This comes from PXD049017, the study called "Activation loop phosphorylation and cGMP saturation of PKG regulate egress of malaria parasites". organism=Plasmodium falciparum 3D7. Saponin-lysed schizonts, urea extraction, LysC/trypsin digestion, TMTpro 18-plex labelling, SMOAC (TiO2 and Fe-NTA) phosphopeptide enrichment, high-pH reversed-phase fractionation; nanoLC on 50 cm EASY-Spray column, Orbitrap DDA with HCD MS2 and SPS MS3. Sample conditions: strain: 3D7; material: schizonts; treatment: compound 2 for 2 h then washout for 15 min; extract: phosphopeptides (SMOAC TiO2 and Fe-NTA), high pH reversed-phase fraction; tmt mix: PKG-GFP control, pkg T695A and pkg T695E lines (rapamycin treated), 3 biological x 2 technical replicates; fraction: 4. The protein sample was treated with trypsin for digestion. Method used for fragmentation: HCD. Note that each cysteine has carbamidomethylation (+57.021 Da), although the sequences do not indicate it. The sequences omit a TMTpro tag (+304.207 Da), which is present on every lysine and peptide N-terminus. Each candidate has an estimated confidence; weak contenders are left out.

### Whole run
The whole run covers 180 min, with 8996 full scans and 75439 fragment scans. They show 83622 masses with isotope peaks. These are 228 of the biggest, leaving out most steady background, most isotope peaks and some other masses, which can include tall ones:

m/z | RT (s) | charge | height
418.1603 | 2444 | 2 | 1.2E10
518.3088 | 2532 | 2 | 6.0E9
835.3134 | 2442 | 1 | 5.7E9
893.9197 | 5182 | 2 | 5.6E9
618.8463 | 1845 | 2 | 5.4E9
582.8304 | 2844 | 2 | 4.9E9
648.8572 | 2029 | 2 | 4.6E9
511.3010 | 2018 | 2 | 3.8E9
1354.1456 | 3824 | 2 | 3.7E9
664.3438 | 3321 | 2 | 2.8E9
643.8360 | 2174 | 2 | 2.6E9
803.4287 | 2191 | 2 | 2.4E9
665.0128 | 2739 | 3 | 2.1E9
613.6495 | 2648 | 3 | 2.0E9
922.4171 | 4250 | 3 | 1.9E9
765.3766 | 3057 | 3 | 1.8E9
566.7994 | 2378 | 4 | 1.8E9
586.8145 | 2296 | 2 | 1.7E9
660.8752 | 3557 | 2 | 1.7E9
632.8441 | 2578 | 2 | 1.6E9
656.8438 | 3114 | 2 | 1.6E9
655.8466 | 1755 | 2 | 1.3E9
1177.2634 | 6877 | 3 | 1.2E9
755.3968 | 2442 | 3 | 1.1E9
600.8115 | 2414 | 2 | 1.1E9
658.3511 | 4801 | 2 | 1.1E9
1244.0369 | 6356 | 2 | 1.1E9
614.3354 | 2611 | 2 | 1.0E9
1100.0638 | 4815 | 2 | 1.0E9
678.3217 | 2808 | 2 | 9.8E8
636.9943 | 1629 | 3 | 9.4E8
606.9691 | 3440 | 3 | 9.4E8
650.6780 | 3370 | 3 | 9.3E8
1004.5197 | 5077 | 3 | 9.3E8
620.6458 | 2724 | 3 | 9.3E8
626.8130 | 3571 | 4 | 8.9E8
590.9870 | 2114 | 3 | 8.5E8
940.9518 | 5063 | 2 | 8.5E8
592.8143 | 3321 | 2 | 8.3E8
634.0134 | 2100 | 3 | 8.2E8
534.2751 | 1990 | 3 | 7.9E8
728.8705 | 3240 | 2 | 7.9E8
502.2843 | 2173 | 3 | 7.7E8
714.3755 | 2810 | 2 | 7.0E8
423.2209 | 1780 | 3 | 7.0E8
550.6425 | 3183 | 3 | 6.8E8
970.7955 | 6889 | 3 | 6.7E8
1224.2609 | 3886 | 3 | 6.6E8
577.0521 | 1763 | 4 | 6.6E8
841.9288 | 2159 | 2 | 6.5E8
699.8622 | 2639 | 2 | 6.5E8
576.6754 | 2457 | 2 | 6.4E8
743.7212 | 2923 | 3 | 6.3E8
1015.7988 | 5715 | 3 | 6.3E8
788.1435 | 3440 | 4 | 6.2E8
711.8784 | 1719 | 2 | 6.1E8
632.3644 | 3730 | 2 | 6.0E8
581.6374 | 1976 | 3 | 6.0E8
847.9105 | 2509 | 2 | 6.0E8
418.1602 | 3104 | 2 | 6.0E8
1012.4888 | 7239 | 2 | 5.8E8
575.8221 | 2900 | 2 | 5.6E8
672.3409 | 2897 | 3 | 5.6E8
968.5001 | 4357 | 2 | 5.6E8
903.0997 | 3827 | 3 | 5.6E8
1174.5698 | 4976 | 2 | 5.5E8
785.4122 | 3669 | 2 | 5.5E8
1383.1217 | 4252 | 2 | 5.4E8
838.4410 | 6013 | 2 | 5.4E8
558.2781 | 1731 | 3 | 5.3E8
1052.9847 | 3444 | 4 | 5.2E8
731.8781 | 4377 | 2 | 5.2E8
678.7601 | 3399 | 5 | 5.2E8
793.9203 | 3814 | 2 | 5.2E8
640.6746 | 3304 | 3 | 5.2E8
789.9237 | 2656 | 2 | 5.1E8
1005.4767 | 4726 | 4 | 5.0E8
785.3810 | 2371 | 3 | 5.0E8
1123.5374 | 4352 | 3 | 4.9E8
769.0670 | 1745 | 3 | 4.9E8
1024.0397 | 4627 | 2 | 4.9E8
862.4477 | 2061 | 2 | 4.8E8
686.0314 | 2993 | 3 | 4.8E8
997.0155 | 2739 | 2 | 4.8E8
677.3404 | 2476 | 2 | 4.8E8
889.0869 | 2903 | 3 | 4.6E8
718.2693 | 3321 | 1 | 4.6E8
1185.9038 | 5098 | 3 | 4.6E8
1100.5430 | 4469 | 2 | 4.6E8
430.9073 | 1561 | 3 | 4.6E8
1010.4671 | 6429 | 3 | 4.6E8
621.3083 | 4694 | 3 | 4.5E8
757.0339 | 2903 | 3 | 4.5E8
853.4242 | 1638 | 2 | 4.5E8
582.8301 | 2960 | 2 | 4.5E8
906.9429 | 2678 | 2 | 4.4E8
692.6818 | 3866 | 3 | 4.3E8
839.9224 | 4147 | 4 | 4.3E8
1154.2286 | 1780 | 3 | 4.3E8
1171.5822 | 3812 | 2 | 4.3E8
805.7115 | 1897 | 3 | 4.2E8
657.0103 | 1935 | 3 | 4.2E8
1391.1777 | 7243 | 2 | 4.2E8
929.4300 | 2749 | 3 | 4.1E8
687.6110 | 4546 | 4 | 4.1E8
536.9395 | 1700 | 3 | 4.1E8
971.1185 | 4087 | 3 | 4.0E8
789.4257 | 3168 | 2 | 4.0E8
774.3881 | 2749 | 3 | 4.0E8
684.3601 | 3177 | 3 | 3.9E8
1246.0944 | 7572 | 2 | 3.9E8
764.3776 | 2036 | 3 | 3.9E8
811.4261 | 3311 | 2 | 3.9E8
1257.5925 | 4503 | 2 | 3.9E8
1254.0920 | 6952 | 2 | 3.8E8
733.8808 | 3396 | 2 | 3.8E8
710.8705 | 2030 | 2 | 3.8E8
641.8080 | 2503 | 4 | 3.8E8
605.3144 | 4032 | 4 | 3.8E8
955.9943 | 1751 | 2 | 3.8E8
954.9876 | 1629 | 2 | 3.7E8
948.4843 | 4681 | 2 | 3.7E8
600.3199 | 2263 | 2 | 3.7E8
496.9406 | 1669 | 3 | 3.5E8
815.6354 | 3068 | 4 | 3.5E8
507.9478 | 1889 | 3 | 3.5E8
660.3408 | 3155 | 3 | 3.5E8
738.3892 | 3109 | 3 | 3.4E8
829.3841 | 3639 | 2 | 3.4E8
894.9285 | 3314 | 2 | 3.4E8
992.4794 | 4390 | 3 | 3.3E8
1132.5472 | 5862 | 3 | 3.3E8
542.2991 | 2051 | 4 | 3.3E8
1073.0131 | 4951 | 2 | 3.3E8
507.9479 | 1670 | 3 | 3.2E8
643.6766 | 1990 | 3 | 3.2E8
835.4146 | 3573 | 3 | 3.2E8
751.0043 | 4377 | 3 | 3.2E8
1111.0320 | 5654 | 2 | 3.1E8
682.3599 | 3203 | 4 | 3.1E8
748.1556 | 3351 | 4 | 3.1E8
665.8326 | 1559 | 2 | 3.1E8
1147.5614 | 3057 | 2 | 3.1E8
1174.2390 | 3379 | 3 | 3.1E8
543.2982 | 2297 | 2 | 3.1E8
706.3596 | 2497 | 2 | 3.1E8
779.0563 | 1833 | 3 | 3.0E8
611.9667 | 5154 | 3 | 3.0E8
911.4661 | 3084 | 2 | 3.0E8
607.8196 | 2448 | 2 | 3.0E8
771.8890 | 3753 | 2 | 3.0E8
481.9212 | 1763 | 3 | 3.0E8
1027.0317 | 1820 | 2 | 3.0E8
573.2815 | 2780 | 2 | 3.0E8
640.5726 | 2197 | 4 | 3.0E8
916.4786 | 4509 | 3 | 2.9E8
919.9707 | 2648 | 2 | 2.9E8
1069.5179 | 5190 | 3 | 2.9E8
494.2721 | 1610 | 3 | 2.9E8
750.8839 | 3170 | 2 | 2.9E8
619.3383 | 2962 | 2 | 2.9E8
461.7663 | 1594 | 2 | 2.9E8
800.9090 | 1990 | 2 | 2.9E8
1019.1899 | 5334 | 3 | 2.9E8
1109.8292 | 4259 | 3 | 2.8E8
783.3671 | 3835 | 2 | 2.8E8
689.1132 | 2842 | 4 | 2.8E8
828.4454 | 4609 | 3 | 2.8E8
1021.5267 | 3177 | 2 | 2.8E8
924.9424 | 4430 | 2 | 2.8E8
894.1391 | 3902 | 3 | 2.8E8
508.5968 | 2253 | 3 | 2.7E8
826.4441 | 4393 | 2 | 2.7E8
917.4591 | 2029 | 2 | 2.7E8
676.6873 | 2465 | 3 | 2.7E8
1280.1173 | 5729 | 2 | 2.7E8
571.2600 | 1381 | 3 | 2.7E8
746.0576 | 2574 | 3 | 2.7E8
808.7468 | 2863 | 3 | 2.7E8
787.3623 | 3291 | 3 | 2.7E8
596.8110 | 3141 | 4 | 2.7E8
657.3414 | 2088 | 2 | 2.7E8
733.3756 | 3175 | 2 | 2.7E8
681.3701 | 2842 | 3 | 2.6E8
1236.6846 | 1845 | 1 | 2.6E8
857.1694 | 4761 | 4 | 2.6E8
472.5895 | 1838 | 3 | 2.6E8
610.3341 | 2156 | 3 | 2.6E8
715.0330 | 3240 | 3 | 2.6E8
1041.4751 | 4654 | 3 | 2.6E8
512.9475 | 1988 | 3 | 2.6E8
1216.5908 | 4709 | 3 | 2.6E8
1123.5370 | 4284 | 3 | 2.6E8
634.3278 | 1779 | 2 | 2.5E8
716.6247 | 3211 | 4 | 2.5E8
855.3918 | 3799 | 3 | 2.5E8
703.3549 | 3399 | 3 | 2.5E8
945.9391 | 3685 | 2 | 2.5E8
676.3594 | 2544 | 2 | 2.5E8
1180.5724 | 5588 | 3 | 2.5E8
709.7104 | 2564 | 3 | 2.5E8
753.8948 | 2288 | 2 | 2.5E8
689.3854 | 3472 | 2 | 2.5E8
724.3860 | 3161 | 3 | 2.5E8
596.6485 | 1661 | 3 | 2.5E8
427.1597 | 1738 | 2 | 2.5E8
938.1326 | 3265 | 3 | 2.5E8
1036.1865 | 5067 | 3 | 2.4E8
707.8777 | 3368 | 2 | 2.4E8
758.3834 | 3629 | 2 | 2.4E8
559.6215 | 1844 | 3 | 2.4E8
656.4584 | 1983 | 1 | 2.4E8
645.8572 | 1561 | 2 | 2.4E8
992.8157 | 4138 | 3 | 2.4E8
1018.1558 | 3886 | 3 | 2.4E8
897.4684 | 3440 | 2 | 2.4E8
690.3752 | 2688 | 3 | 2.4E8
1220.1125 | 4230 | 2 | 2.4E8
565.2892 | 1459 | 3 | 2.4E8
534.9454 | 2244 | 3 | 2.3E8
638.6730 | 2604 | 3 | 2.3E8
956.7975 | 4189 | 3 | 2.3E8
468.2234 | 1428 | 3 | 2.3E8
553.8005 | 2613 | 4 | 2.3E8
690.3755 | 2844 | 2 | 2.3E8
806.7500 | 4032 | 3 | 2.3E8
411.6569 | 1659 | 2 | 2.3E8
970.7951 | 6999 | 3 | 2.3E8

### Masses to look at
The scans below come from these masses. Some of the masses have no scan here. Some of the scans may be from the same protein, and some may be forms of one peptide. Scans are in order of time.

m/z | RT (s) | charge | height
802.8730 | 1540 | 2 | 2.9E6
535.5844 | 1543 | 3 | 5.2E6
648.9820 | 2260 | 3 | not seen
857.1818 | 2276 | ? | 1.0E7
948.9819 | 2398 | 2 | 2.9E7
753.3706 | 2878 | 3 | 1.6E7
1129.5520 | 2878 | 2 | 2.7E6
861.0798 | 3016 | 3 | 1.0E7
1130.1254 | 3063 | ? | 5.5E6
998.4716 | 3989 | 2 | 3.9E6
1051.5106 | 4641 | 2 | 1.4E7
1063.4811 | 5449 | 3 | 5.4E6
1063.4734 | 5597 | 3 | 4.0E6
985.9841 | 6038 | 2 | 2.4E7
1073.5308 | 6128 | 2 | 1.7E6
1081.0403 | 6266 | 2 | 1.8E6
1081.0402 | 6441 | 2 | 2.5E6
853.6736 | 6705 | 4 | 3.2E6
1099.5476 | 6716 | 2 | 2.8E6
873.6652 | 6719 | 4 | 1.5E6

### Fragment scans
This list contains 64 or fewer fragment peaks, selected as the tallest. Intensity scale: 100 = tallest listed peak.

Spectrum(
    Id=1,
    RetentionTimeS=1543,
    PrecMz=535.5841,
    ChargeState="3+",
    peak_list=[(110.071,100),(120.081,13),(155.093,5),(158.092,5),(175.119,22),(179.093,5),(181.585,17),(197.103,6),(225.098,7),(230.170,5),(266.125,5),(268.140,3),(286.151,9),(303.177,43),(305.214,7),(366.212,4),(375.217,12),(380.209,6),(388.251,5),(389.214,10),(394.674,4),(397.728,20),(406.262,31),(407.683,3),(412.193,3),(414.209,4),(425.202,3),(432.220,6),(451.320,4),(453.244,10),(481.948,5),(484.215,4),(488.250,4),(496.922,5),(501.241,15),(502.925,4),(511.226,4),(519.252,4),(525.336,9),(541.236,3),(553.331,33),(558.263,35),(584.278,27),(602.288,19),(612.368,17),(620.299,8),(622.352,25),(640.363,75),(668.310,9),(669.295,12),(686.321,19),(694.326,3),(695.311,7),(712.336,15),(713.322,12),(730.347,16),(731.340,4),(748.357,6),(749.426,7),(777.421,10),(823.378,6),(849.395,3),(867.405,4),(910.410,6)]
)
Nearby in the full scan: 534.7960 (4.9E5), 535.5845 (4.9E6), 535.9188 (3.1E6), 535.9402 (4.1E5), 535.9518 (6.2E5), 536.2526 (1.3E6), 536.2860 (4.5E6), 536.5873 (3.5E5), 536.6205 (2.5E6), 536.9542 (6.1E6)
Fragment assignments:
175.12 y1+
303.18 y2+
432.22 y3+
406.26 b1+
553.33 b2+
640.36 b3+
777.42 b4+
389.21 b4++
453.24 b5++
158.09 y1-NH3+
286.15 y2-NH3+
414.21 y3-H2O+
501.24 y4-H3PO4+
602.29 y5-H3PO4+
730.35 y6-H3PO4+
867.41 y7-H3PO4+
622.35 b3-H2O+
380.21 b4-H2O++
525.34 a2+
612.37 a3+
749.43 a4+
502.93 p-H3PO4+++
197.10 int SH-CO
225.10 int SH
266.13 int HQ
110.07 imm(H)
120.08 imm(F)
305.21 tag ion
First choice: TFSHQTS(ph)EQR (60%); or TFSHQT(ph)SEQR (35%)
Protein: Oxysterol-binding protein, putative (PF3D7_1131800, Q8II47)

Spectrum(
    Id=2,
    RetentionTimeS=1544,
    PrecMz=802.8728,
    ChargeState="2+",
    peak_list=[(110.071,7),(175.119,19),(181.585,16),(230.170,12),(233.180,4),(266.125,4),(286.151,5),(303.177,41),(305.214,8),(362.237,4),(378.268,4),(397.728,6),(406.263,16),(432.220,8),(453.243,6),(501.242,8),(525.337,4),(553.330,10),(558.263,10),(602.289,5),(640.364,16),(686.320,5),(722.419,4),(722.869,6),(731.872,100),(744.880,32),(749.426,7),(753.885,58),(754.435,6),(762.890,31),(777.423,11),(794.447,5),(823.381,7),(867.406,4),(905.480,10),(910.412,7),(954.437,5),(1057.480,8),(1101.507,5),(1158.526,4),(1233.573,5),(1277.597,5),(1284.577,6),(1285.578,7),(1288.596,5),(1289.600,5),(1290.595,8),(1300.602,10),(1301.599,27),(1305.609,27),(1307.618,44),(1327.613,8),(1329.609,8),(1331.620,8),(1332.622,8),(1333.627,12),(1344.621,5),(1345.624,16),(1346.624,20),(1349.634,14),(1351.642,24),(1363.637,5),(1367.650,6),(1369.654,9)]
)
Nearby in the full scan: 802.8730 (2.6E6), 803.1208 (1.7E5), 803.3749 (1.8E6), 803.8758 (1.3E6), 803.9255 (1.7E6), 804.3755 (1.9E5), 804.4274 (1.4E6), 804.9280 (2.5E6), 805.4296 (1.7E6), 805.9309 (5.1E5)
Fragment assignments:
175.12 y1+
303.18 y2+
432.22 y3+
406.26 b1+
553.33 b2+
640.36 b3+
777.42 b4+
905.48 b5+
453.24 b5++
286.15 y2-NH3+
501.24 y4-H3PO4+
602.29 y5-H3PO4+
867.41 y7-H3PO4+
954.44 y8-H3PO4+
1101.51 y9-H3PO4+
378.27 a1+
525.34 a2+
749.43 a4+
753.89 p-H3PO4++
110.07 imm(H)
305.21 tag ion
First choice: TFSHQTS(ph)EQR (90%); or TFSHQT(ph)SEQR (5%)
Protein: Oxysterol-binding protein, putative (PF3D7_1131800, Q8II47)

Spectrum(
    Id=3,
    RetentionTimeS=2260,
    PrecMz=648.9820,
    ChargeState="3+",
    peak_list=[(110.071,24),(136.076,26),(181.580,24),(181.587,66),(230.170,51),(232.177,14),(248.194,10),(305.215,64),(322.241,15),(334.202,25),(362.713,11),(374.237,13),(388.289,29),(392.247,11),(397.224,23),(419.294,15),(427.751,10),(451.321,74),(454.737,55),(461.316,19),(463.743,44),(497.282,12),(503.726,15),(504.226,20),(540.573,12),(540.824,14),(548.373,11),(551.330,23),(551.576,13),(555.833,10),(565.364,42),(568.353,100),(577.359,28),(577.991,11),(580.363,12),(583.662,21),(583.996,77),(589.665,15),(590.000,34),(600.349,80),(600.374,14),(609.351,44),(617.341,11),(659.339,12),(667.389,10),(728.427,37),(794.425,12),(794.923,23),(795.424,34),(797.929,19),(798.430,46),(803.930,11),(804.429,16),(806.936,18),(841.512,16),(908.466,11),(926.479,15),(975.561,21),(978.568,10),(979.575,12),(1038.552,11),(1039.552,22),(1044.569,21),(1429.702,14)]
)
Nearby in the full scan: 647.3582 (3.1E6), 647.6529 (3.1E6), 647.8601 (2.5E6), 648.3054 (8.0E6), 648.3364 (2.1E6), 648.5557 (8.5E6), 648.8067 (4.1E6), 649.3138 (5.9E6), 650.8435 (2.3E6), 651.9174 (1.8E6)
Fragment assignments:
451.32 y1+
565.36 y2+
728.43 y3+
841.51 y4+
461.32 b1+
580.36 b2-H2O+
334.20 b3-H3PO4++
362.71 b4-H3PO4++
503.73 b6-H3PO4++
110.07 imm(H)
136.08 imm(Y)
305.22 tag ion
First choice: RHS(ph)GS(ph)DIYNK (90%)
Protein: Uncharacterized protein (PF3D7_1224700, Q8I5H0)

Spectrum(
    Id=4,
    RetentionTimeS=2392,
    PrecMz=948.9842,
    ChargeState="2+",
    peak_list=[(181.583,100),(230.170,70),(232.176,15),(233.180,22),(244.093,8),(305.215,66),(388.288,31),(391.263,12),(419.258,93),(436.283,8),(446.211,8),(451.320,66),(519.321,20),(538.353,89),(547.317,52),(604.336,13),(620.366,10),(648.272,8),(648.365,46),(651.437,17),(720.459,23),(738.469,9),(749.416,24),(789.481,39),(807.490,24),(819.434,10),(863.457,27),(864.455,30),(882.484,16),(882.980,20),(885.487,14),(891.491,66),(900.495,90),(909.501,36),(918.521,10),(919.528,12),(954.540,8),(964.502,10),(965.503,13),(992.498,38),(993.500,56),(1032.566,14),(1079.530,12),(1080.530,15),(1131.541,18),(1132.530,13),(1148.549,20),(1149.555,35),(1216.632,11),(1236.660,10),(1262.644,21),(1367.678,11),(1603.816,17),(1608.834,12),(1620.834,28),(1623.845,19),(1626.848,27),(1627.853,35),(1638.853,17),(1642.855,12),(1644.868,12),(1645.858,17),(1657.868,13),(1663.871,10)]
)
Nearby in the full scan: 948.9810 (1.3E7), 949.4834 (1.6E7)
Fragment assignments:
451.32 y1+
538.35 y2+
651.44 y3+
1148.55 y7+
419.26 b1+
547.32 b2+
648.37 b3+
749.42 b4+
863.46 b5+
992.50 b6+
1079.53 b7+
720.46 y4-H3PO4+
807.49 y5-H3PO4+
391.26 a1+
519.32 a2+
620.37 a3+
964.50 a6+
305.22 tag ion
864.46 b5+ iso1
1080.53 b7+ iso1
First choice: NQTTNESS(ph)ISK (90%); or NQTTNES(ph)SISK (10%)
Protein: Uncharacterized protein (PF3D7_1224700, Q8I5H0)

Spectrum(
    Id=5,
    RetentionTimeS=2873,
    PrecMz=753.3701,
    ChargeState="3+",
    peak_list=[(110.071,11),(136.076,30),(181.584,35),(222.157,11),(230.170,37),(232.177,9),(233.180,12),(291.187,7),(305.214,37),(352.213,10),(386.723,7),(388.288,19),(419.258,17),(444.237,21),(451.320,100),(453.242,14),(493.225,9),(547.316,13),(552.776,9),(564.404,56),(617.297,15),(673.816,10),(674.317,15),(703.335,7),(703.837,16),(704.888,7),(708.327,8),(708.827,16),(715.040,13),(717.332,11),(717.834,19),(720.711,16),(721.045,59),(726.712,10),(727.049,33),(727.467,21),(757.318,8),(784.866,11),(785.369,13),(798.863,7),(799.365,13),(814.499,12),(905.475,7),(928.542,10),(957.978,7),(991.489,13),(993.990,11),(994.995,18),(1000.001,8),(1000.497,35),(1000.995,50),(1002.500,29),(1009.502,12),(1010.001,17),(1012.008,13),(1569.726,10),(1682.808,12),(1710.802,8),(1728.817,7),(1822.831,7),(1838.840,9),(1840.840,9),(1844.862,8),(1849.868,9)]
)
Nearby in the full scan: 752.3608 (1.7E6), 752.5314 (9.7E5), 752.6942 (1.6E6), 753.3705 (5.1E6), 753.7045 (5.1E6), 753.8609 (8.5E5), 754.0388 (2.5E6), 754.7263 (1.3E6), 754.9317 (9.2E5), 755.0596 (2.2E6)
Fragment assignments:
451.32 y1+
564.40 y2+
727.47 y3+
814.50 y4+
928.54 y5+
419.26 b1+
547.32 b2+
352.21 b3++
493.23 b5++
1822.83 y12-NH3+
386.72 b4-H3PO4++
444.24 b5-H3PO4++
673.82 b9-H3PO4++
717.33 b10-H3PO4++
757.32 b10-H2O++
798.86 b11-H3PO4++
720.71 p-H3PO4+++
136.08 imm(Y)
305.21 tag ion
674.32 b9-H3PO4++ iso1
799.37 b11-H3PO4++ iso1
First choice: NQRS(ph)DSEENSYLK (85%); or NQRSDS(ph)EENSYLK (15%)
Protein: Uncharacterized protein (PF3D7_1224700, Q8I5H0)

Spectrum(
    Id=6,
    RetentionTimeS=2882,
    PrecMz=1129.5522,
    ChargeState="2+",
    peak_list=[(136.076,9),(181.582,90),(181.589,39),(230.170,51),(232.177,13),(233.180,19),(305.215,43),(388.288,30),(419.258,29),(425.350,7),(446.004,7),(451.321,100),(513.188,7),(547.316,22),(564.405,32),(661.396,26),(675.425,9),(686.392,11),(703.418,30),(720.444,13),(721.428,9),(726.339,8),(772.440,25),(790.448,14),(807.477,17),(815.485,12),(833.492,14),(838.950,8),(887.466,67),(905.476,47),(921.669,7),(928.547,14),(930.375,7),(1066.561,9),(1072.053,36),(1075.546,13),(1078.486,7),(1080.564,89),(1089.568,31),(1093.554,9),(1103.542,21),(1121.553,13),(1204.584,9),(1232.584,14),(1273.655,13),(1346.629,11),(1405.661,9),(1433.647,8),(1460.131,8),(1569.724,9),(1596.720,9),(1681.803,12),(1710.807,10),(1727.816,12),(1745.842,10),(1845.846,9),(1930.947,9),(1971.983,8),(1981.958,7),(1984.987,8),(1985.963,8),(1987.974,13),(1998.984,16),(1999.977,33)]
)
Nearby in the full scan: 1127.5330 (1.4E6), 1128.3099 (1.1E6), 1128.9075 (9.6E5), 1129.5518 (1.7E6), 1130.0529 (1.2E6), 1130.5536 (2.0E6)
Same neutral mass as scan 5, at another charge and at about the same time. Shared peaks include that scan's b1+, b2+, y1+, y2+ and y5+.
Fragment assignments:
451.32 y1+
564.41 y2+
928.55 y5+
1273.66 y8+
419.26 b1+
547.32 b2+
703.42 b3+
686.39 b3-NH3+
772.44 b4-H3PO4+
887.47 b5-H3PO4+
1103.54 b7-H3PO4+
1232.58 b8-H3PO4+
1346.63 b9-H3PO4+
1433.65 b10-H3PO4+
1596.72 b11-H3PO4+
675.43 a3+
1080.56 p-H3PO4++
136.08 imm(Y)
305.22 tag ion
First choice: NQRS(ph)DSEENSYLK (55%); or NQRSDS(ph)EENSYLK (40%)
Protein: Uncharacterized protein (PF3D7_1224700, Q8I5H0)

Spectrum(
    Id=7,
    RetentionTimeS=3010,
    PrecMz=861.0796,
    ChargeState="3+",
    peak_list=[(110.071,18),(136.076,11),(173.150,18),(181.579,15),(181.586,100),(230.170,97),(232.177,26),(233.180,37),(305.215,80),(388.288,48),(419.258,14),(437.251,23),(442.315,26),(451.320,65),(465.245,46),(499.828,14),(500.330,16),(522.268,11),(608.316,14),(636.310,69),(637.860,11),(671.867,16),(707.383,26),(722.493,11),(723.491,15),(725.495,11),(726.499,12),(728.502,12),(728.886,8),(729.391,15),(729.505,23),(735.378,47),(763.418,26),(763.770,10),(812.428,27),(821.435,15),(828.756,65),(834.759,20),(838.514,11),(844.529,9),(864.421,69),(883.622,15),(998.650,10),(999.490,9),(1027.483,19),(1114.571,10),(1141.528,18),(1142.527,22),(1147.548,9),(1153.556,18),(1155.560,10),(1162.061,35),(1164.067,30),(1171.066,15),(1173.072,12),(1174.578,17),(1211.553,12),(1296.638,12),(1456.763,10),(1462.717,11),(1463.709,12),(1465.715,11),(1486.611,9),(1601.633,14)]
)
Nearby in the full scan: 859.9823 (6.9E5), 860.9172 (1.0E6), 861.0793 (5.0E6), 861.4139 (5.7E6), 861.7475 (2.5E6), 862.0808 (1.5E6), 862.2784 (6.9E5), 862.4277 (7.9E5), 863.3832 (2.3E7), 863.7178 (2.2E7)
Fragment assignments:
451.32 y1+
883.62 y2+
442.32 y2++
998.65 y3+
499.83 y3++
465.25 b1+
522.27 b2+
636.31 b3+
735.38 b4+
864.42 b5+
1027.48 b6+
1141.53 b7+
671.87 y6-H3PO4++
1456.76 y7-H3PO4+
728.89 y7-H3PO4++
437.25 a1+
608.32 a3+
707.38 a4+
999.49 a6+
136.08 imm(Y)
305.22 tag ion
500.33 y3++ iso1
1142.53 b7+ iso1
First choice: CGNVEYNS(ph)CDDKK (99%)
Protein: Uncharacterized protein (PF3D7_1224700, Q8I5H0)

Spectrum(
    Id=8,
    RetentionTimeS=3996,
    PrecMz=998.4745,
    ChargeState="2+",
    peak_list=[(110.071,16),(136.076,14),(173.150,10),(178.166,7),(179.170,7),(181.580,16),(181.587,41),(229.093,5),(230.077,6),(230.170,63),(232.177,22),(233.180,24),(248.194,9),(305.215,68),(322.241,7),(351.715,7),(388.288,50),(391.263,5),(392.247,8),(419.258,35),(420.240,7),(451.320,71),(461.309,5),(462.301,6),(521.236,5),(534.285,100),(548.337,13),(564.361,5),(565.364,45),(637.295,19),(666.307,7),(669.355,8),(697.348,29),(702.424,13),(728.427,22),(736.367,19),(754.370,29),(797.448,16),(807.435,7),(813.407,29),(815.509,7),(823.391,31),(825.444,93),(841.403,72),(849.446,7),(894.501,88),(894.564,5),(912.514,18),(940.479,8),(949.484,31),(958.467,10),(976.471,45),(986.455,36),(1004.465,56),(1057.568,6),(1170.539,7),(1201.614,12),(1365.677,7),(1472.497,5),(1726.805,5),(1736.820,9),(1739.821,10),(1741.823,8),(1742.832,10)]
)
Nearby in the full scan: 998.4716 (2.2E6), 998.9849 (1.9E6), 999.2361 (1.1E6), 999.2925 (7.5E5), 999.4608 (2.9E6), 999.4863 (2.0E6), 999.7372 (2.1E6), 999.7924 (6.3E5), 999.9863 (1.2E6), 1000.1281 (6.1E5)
Fragment assignments:
451.32 y1+
565.36 y2+
728.43 y3+
419.26 b1+
534.29 b2+
697.35 b3+
754.37 b4+
841.40 b5+
1004.47 b6+
548.34 y2-NH3+
797.45 y4-H3PO4+
894.50 y5-H3PO4+
1057.57 y6-H3PO4+
1201.61 y8-H3PO4+
823.39 b5-H2O+
986.46 b6-H2O+
1170.54 b8-H3PO4+
391.26 a1+
669.36 a3+
813.41 a5+
976.47 a6+
949.48 p-H3PO4++
136.08 imm(Y)
305.22 tag ion
First choice: NDYGSYPS(ph)YNK (99%)
Protein: Phosphatase (PF3D7_0208400, O96171)

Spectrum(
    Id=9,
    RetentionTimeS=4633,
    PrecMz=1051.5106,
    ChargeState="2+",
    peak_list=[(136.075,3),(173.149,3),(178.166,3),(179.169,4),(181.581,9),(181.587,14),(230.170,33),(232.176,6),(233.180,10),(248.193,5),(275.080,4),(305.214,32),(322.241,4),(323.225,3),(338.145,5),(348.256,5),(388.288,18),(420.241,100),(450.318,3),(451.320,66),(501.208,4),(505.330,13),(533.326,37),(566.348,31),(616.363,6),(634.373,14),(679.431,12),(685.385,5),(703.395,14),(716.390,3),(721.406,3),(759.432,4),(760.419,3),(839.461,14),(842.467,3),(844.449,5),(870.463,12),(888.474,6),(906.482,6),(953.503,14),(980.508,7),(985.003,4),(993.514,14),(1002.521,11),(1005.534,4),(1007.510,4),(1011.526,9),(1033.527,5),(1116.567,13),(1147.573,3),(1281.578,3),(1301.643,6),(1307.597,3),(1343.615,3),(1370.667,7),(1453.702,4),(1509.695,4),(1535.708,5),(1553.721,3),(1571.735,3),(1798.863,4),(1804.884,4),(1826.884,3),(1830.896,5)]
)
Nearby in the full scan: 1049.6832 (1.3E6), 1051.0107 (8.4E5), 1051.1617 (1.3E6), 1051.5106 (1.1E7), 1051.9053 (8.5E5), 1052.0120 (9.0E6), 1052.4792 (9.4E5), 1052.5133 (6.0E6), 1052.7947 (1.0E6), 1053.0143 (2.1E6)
Fragment assignments:
451.32 y1+
566.35 y2+
679.43 y3+
839.46 y4+
953.50 y5+
1116.57 y6+
1301.64 y8+
420.24 b1+
533.33 b2+
634.37 b3+
1370.67 y9-H3PO4+
616.36 b3-H2O+
703.40 b4-H3PO4+
760.42 b5-H3PO4+
888.47 b6-H3PO4+
1553.72 b11-H3PO4+
505.33 a2+
1002.52 p-H3PO4++
275.08 int NC
136.08 imm(Y)
305.21 tag ion
First choice: DITS(ph)GQYNCIDK (99%)
Protein: Phosphatase (PF3D7_0208400, O96171)

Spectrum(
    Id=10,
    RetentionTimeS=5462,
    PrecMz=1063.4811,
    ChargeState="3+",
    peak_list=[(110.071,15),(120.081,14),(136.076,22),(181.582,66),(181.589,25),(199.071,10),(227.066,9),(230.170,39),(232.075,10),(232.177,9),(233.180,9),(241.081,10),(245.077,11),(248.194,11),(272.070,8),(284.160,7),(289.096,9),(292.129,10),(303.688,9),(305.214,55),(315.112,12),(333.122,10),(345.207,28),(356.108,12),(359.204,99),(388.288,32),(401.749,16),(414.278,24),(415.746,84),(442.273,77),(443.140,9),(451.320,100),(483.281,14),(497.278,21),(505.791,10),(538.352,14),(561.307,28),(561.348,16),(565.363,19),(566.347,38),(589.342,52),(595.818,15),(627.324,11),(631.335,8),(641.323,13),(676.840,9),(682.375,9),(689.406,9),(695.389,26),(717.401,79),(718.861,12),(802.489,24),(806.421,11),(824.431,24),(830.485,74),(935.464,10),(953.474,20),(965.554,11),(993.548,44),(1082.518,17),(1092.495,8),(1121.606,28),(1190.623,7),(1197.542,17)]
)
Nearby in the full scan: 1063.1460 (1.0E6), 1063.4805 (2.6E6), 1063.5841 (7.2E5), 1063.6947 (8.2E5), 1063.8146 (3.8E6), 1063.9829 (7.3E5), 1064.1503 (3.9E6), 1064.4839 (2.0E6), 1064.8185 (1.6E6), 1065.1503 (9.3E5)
Fragment assignments:
451.32 y1+
566.35 y2+
695.39 y3+
824.43 y4+
953.47 y5+
1082.52 y6+
1197.54 y7+
442.27 b1+
589.34 b2+
717.40 b3+
359.20 b3++
830.49 b4+
415.75 b4++
993.55 b5+
497.28 b5++
1121.61 b6+
561.31 b6++
641.32 b7++
676.84 b8++
806.42 y4-H2O+
935.46 y5-H2O+
414.28 a1+
561.35 a2+
689.41 a3+
802.49 a4+
965.55 a5+
227.07 int ED-H2O
232.08 int CA
245.08 int ED
289.10 int QC
292.13 int YQ
315.11 int CAT-H2O
333.12 int CAT
110.07 imm(H)
120.08 imm(F)
136.08 imm(Y)
305.21 tag ion
First choice: HFQLYQCATLS(ph)EEDEEEEDK (55%); or HFQLYQCAT(ph)LSEEDEEEEDK (40%)
Protein: Oxysterol-binding protein, putative (PF3D7_1131800, Q8II47)

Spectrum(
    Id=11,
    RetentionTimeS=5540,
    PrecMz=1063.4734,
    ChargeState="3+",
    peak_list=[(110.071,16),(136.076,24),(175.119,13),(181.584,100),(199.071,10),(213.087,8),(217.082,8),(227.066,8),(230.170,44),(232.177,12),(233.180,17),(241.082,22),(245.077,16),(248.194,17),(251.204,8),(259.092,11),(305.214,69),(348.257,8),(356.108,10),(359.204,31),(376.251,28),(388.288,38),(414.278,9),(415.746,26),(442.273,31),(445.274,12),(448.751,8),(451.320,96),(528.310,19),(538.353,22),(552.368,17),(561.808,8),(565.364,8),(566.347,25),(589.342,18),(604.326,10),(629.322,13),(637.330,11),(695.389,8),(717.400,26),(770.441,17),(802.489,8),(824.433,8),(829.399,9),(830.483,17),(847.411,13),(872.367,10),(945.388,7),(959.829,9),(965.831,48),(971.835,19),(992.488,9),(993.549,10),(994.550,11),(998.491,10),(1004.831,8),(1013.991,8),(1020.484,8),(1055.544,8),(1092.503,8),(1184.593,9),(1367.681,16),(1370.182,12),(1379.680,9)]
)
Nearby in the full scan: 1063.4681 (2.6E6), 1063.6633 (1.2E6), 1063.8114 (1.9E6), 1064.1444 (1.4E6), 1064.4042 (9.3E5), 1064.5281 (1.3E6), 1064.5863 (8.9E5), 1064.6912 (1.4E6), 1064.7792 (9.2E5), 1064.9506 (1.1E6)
Fragment assignments:
451.32 y1+
566.35 y2+
695.39 y3+
824.43 y4+
442.27 b1+
589.34 b2+
717.40 b3+
359.20 b3++
830.48 b4+
415.75 b4++
993.55 b5+
945.39 y13-H2O++
414.28 a1+
802.49 a4+
110.07 imm(H)
136.08 imm(Y)
305.21 tag ion
994.55 b5+ iso1
First choice: HFQLYQCATLS(ph)EEDEEEEDK (55%); or HFQLYQCAT(ph)LSEEDEEEEDK (35%)
Protein: Oxysterol-binding protein, putative (PF3D7_1131800, Q8II47)

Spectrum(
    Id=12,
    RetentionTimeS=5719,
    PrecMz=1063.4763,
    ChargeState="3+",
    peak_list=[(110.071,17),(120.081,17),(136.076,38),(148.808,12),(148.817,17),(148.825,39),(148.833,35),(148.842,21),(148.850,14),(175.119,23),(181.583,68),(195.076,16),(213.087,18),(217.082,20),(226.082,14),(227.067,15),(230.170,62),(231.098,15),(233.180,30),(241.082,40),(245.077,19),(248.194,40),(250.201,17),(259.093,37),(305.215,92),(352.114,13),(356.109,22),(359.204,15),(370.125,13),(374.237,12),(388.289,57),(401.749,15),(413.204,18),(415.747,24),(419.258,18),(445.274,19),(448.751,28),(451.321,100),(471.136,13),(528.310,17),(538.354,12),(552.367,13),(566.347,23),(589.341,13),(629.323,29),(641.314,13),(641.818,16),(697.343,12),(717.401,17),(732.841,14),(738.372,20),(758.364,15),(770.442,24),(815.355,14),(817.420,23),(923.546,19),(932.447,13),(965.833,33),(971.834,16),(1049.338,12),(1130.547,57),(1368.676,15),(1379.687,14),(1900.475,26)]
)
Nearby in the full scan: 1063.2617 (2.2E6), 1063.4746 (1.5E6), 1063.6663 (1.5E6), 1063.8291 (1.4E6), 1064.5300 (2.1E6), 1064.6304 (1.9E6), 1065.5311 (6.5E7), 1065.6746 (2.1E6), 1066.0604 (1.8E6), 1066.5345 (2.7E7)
Fragment assignments:
451.32 y1+
566.35 y2+
589.34 b2+
717.40 b3+
359.20 b3++
415.75 b4++
110.07 imm(H)
120.08 imm(F)
136.08 imm(Y)
305.22 tag ion
First choice: HFQLY(ph)QCATLSEEDEEEEDK (35%); or HFQLYQCATLS(ph)EEDEEEEDK (30%); or HFQLYQCAT(ph)LSEEDEEEEDK (25%)
Protein: Oxysterol-binding protein, putative (PF3D7_1131800, Q8II47)

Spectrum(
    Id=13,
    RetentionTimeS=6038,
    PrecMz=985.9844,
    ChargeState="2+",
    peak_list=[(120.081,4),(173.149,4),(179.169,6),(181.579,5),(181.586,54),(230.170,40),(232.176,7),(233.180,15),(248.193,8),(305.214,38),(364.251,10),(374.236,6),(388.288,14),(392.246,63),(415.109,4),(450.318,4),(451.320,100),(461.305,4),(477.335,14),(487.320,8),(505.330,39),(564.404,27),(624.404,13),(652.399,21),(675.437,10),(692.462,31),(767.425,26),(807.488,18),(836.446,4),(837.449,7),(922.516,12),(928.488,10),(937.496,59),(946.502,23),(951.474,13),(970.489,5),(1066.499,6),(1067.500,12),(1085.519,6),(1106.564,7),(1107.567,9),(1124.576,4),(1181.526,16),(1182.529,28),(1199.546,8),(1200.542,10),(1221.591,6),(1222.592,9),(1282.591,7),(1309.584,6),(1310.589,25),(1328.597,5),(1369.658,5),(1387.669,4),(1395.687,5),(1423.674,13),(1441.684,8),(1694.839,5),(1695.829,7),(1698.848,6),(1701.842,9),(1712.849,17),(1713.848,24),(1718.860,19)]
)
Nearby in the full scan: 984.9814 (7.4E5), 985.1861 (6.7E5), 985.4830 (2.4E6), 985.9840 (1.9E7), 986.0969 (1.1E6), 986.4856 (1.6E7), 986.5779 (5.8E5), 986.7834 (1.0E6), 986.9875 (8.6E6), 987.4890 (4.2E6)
Fragment assignments:
451.32 y1+
564.40 y2+
692.46 y3+
807.49 y4+
922.52 y5+
392.25 b1+
505.33 b2+
652.40 b3+
767.43 b4+
675.44 y3-NH3+
1106.56 y7-H3PO4+
1221.59 y8-H3PO4+
487.32 b2-H2O+
836.45 b5-H3PO4+
951.47 b6-H3PO4+
1066.50 b7-H3PO4+
1181.53 b8-H3PO4+
1309.58 b9-H3PO4+
364.25 a1+
477.34 a2+
624.40 a3+
120.08 imm(F)
305.21 tag ion
1222.59 y8-H3PO4+ iso1
First choice: SLFDS(ph)DDDQIK (99%)
Protein: Uncharacterized protein (PF3D7_1224700, Q8I5H0)

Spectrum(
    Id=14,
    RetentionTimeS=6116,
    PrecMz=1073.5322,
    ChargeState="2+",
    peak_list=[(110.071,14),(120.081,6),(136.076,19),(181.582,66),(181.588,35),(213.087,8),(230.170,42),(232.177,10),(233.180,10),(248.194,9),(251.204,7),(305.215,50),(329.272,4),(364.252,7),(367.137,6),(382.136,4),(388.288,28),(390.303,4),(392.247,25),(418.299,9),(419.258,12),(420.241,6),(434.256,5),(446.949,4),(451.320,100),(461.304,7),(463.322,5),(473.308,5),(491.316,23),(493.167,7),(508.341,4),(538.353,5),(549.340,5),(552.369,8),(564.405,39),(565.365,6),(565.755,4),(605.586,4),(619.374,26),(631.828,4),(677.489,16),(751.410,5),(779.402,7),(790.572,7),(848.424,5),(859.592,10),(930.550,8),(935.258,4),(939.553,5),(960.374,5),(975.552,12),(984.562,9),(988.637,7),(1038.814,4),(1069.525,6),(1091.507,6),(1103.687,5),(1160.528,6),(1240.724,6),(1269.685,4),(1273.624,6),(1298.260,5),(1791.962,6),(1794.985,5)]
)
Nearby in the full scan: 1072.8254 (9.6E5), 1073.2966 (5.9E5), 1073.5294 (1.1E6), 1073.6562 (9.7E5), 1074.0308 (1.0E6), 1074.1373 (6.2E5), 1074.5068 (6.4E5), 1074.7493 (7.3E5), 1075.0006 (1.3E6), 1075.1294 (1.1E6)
Fragment assignments:
451.32 y1+
564.41 y2+
677.49 y3+
790.57 y4+
392.25 b1+
491.32 b2+
619.37 b3+
779.40 b4+
859.59 y5-H3PO4+
939.55 y5-H2O+
988.64 y6-H3PO4+
1269.69 y8-H3PO4+
473.31 b2-H2O+
848.42 b5-H3PO4+
1091.51 b7-H3PO4+
364.25 a1+
463.32 a2+
751.41 a4+
305.22 tag ion
First choice: SVQCS(ph)NES(ph)IILK (99%)
Protein: Phosphatase (PF3D7_0208400, O96171)

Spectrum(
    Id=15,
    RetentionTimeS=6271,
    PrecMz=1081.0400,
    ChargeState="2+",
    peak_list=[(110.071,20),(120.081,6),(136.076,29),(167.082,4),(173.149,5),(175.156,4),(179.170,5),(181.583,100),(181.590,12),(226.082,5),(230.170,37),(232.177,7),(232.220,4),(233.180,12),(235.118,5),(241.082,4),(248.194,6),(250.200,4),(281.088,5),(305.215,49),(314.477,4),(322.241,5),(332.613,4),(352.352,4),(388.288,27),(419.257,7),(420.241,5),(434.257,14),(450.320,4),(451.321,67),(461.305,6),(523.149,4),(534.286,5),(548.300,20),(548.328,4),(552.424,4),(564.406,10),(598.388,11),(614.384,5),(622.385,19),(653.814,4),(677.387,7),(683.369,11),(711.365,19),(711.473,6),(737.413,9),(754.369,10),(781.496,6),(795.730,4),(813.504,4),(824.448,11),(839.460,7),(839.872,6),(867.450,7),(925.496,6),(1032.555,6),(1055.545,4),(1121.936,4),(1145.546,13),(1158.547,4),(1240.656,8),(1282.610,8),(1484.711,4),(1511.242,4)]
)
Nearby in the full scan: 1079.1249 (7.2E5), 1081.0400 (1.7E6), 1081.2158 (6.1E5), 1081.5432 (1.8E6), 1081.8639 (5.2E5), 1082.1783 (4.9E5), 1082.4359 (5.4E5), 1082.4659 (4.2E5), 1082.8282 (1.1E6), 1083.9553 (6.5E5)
Fragment assignments:
451.32 y1+
598.39 y2+
711.47 y3+
434.26 b1+
548.30 b2+
711.37 b3+
824.45 b4+
925.50 b5+
683.37 a3+
120.08 imm(F)
136.08 imm(Y)
305.22 tag ion
First choice: ENYITENDS(ph)IFK (95%)
Protein: Uncharacterized protein (PF3D7_1224700, Q8I5H0)

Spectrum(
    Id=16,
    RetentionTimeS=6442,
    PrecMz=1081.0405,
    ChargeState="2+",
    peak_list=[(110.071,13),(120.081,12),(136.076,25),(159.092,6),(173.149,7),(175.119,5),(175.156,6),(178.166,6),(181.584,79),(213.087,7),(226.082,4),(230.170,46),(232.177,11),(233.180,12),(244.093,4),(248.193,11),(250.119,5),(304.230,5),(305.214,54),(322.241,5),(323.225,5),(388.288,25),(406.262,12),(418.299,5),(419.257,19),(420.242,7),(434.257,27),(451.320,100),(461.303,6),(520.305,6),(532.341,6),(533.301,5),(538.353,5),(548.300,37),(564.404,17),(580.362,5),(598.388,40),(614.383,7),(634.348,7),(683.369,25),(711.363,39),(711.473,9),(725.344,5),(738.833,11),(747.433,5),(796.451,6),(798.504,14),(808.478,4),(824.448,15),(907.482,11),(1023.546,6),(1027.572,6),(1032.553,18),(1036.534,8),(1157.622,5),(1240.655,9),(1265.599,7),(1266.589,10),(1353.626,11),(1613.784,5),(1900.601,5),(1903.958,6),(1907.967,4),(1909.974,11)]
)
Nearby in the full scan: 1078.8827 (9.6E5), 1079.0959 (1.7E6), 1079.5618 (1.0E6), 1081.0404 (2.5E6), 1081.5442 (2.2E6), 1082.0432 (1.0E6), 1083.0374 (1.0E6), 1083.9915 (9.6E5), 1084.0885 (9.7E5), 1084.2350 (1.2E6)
Same precursor as scan 15, but 3 min later. A modification may sit on another residue here, which would move the fragments between the two sites. Recurring here: that scan's b1+, b2+, b3+, b4+, y1+, y2+ and y3+.
Fragment assignments:
451.32 y1+
598.39 y2+
711.47 y3+
798.50 y4+
1027.57 y6+
1613.78 y10+
434.26 b1+
548.30 b2+
711.36 b3+
824.45 b4+
907.48 b5-H3PO4+
1036.53 b6-H3PO4+
1265.60 b8-H3PO4+
406.26 a1+
520.31 a2+
683.37 a3+
796.45 a4+
226.08 int EN-H2O
244.09 int EN
120.08 imm(F)
136.08 imm(Y)
305.21 tag ion
First choice: ENYIT(ph)ENDSIFK (99%)
Protein: Uncharacterized protein (PF3D7_1224700, Q8I5H0)

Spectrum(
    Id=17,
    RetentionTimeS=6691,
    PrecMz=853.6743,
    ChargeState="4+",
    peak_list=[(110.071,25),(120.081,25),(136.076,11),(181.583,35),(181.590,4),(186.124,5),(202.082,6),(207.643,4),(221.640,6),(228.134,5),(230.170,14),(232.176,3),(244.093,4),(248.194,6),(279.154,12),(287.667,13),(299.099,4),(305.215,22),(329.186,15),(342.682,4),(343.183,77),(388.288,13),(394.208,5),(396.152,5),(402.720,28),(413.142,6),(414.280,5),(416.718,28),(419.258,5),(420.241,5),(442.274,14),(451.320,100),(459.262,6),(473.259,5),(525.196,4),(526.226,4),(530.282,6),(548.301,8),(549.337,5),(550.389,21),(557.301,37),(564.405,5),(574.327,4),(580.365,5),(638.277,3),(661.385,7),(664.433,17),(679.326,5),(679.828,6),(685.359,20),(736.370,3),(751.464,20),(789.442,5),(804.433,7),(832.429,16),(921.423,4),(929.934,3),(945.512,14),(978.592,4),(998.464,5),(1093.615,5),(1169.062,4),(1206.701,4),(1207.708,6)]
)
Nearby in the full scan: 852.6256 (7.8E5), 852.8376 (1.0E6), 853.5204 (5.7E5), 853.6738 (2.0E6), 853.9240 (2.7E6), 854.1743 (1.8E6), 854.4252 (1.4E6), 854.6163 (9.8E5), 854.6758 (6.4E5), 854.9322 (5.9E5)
Fragment assignments:
451.32 y1+
550.39 y2+
664.43 y3+
751.46 y4+
978.59 y6+
1093.62 y7+
1206.70 y8+
442.27 b1+
221.64 b1++
557.30 b2+
279.15 b2++
685.36 b3+
343.18 b3++
832.43 b4+
416.72 b4++
945.51 b5+
473.26 b5++
530.28 b6++
679.33 b9-H3PO4++
414.28 a1+
804.43 a4+
202.08 int SN
228.13 int IN
244.09 int DQ
396.15 int EEH
525.20 int EEEH
110.07 imm(H)
120.08 imm(F)
305.22 tag ion
679.83 b9-H3PO4++ iso1
First choice: HDQFINS(ph)DNLEEEHILDNLSNVK (99%)
Protein: Uncharacterized protein (PF3D7_1224700, Q8I5H0)

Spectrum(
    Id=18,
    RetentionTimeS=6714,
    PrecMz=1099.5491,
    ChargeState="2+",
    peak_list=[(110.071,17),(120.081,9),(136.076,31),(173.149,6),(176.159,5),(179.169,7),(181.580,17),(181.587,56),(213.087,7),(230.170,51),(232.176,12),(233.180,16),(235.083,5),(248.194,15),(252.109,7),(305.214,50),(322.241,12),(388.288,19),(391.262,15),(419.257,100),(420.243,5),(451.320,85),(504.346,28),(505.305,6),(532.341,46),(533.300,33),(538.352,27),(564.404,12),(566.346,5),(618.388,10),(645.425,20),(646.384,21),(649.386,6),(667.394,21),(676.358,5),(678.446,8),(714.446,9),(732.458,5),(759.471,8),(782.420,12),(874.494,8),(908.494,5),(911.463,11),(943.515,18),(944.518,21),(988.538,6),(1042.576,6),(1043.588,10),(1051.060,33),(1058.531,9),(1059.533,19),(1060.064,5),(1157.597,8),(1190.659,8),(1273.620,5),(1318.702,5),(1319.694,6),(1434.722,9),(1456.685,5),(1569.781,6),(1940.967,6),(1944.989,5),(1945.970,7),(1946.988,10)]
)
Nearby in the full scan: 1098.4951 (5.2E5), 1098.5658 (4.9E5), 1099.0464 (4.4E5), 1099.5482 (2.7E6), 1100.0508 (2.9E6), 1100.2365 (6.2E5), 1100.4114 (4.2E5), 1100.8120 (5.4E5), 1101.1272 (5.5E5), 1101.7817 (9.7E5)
Fragment assignments:
451.32 y1+
538.35 y2+
667.39 y3+
782.42 y4+
911.46 y5+
1058.53 y6+
1157.60 y7+
419.26 b1+
532.34 b2+
645.43 b3+
649.39 y3-H2O+
714.45 b4-H3PO4+
943.52 b6-H3PO4+
1042.58 b7-H3PO4+
1318.70 b9-H3PO4+
391.26 a1+
504.35 a2+
120.08 imm(F)
305.21 tag ion
944.52 b6-H3PO4+ iso1
1319.69 b9-H3PO4+ iso1
First choice: NILS(ph)NDVFEDESK (99%)
Protein: Oxysterol-binding protein, putative (PF3D7_1131800, Q8II47)

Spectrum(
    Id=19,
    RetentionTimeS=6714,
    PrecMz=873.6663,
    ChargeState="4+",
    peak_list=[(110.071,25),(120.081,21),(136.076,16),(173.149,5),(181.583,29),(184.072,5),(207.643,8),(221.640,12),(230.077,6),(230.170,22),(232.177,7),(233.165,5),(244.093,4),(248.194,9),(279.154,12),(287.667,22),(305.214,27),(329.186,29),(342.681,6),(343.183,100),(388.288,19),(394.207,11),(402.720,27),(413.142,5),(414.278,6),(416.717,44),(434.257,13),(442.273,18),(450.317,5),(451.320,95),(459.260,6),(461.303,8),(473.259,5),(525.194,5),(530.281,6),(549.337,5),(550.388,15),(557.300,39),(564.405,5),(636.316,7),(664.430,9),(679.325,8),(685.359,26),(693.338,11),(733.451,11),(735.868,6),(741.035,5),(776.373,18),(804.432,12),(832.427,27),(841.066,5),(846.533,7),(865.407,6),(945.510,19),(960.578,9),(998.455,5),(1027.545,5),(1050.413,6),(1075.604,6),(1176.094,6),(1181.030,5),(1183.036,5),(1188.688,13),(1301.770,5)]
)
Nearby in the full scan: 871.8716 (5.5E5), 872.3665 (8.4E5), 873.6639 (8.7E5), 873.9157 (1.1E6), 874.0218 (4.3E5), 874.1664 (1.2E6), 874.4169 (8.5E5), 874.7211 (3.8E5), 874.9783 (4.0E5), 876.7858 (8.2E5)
Relative to scan 17, the neutral mass is about 79.97 Da heavier. Shared peaks include that scan's b4+, b4++, b5+, b5++, b6++, y1+, y2+ and y3+.
Fragment assignments:
451.32 y1+
550.39 y2+
664.43 y3+
442.27 b1+
221.64 b1++
557.30 b2+
279.15 b2++
685.36 b3+
343.18 b3++
832.43 b4+
416.72 b4++
945.51 b5+
473.26 b5++
530.28 b6++
733.45 y4-H3PO4+
846.53 y5-H3PO4+
960.58 y6-H3PO4+
1075.60 y7-H3PO4+
1188.69 y8-H3PO4+
1301.77 y9-H3PO4+
679.33 b9-H3PO4++
735.87 b10-H3PO4++
414.28 a1+
804.43 a4+
230.08 int DN
244.09 int DQ
525.19 int EEEH
110.07 imm(H)
120.08 imm(F)
305.21 tag ion
First choice: HDQFINS(ph)DNLEEEHILDNLS(ph)NVK (99%)
Protein: Uncharacterized protein (PF3D7_1224700, Q8I5H0)

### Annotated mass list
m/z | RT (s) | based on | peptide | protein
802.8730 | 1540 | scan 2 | TFSHQTS(ph)EQR (site uncertain) | Oxysterol-binding protein, putative (Q8II47)
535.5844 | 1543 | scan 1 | TFSHQTS(ph)EQR (site uncertain) | Oxysterol-binding protein, putative (Q8II47)
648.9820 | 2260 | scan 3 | RHS(ph)GS(ph)DIYNK | Uncharacterized protein (Q8I5H0)
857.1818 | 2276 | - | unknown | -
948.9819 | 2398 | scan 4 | NQTTNESS(ph)ISK (site uncertain) | Uncharacterized protein (Q8I5H0)
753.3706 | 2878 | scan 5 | NQRS(ph)DSEENSYLK (site uncertain) | Uncharacterized protein (Q8I5H0)
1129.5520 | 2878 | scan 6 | NQRS(ph)DSEENSYLK (site uncertain) | Uncharacterized protein (Q8I5H0)
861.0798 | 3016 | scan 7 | CGNVEYNS(ph)CDDKK | Uncharacterized protein (Q8I5H0)
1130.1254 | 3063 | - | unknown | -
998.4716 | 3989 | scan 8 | NDYGSYPS(ph)YNK | Phosphatase (O96171)
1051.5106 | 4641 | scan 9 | DITS(ph)GQYNCIDK | Phosphatase (O96171)
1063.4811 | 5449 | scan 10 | HFQLYQCATLS(ph)EEDEEEEDK (site uncertain) | Oxysterol-binding protein, putative (Q8II47)
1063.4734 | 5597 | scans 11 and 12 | HFQLYQCATLS(ph)EEDEEEEDK (site uncertain) | Oxysterol-binding protein, putative (Q8II47)
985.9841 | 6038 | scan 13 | SLFDS(ph)DDDQIK | Uncharacterized protein (Q8I5H0)
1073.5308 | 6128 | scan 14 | SVQCS(ph)NES(ph)IILK | Phosphatase (O96171)
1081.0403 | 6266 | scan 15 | ENYITENDS(ph)IFK | Uncharacterized protein (Q8I5H0)
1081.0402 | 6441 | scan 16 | ENYIT(ph)ENDSIFK | Uncharacterized protein (Q8I5H0)
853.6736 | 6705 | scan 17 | HDQFINS(ph)DNLEEEHILDNLSNVK | Uncharacterized protein (Q8I5H0)
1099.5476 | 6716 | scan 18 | NILS(ph)NDVFEDESK | Oxysterol-binding protein, putative (Q8II47)
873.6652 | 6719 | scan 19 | HDQFINS(ph)DNLEEEHILDNLS(ph)NVK | Uncharacterized protein (Q8I5H0)

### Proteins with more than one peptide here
- Scans 1, 2, 10, 11, 12 and 18: 3 peptides of Oxysterol-binding protein, putative (PF3D7_1131800, Q8II47). These scans cover residues 615-634, 665-677 and 752-761 of its 1576 residues.
- Scans 3, 4, 5, 6, 7, 13, 15, 16, 17 and 19: 7 peptides of Uncharacterized protein (PF3D7_1224700, Q8I5H0). These scans cover residues 572-582, 798-807, 841-853, 900-912, 1002-1012 and 1263-1297 of its 1461 residues.
- Scans 8, 9 and 14: 3 peptides of Phosphatase (PF3D7_0208400, O96171). These scans cover residues 554-565, 677-687 and 706-717 of its 2010 residues.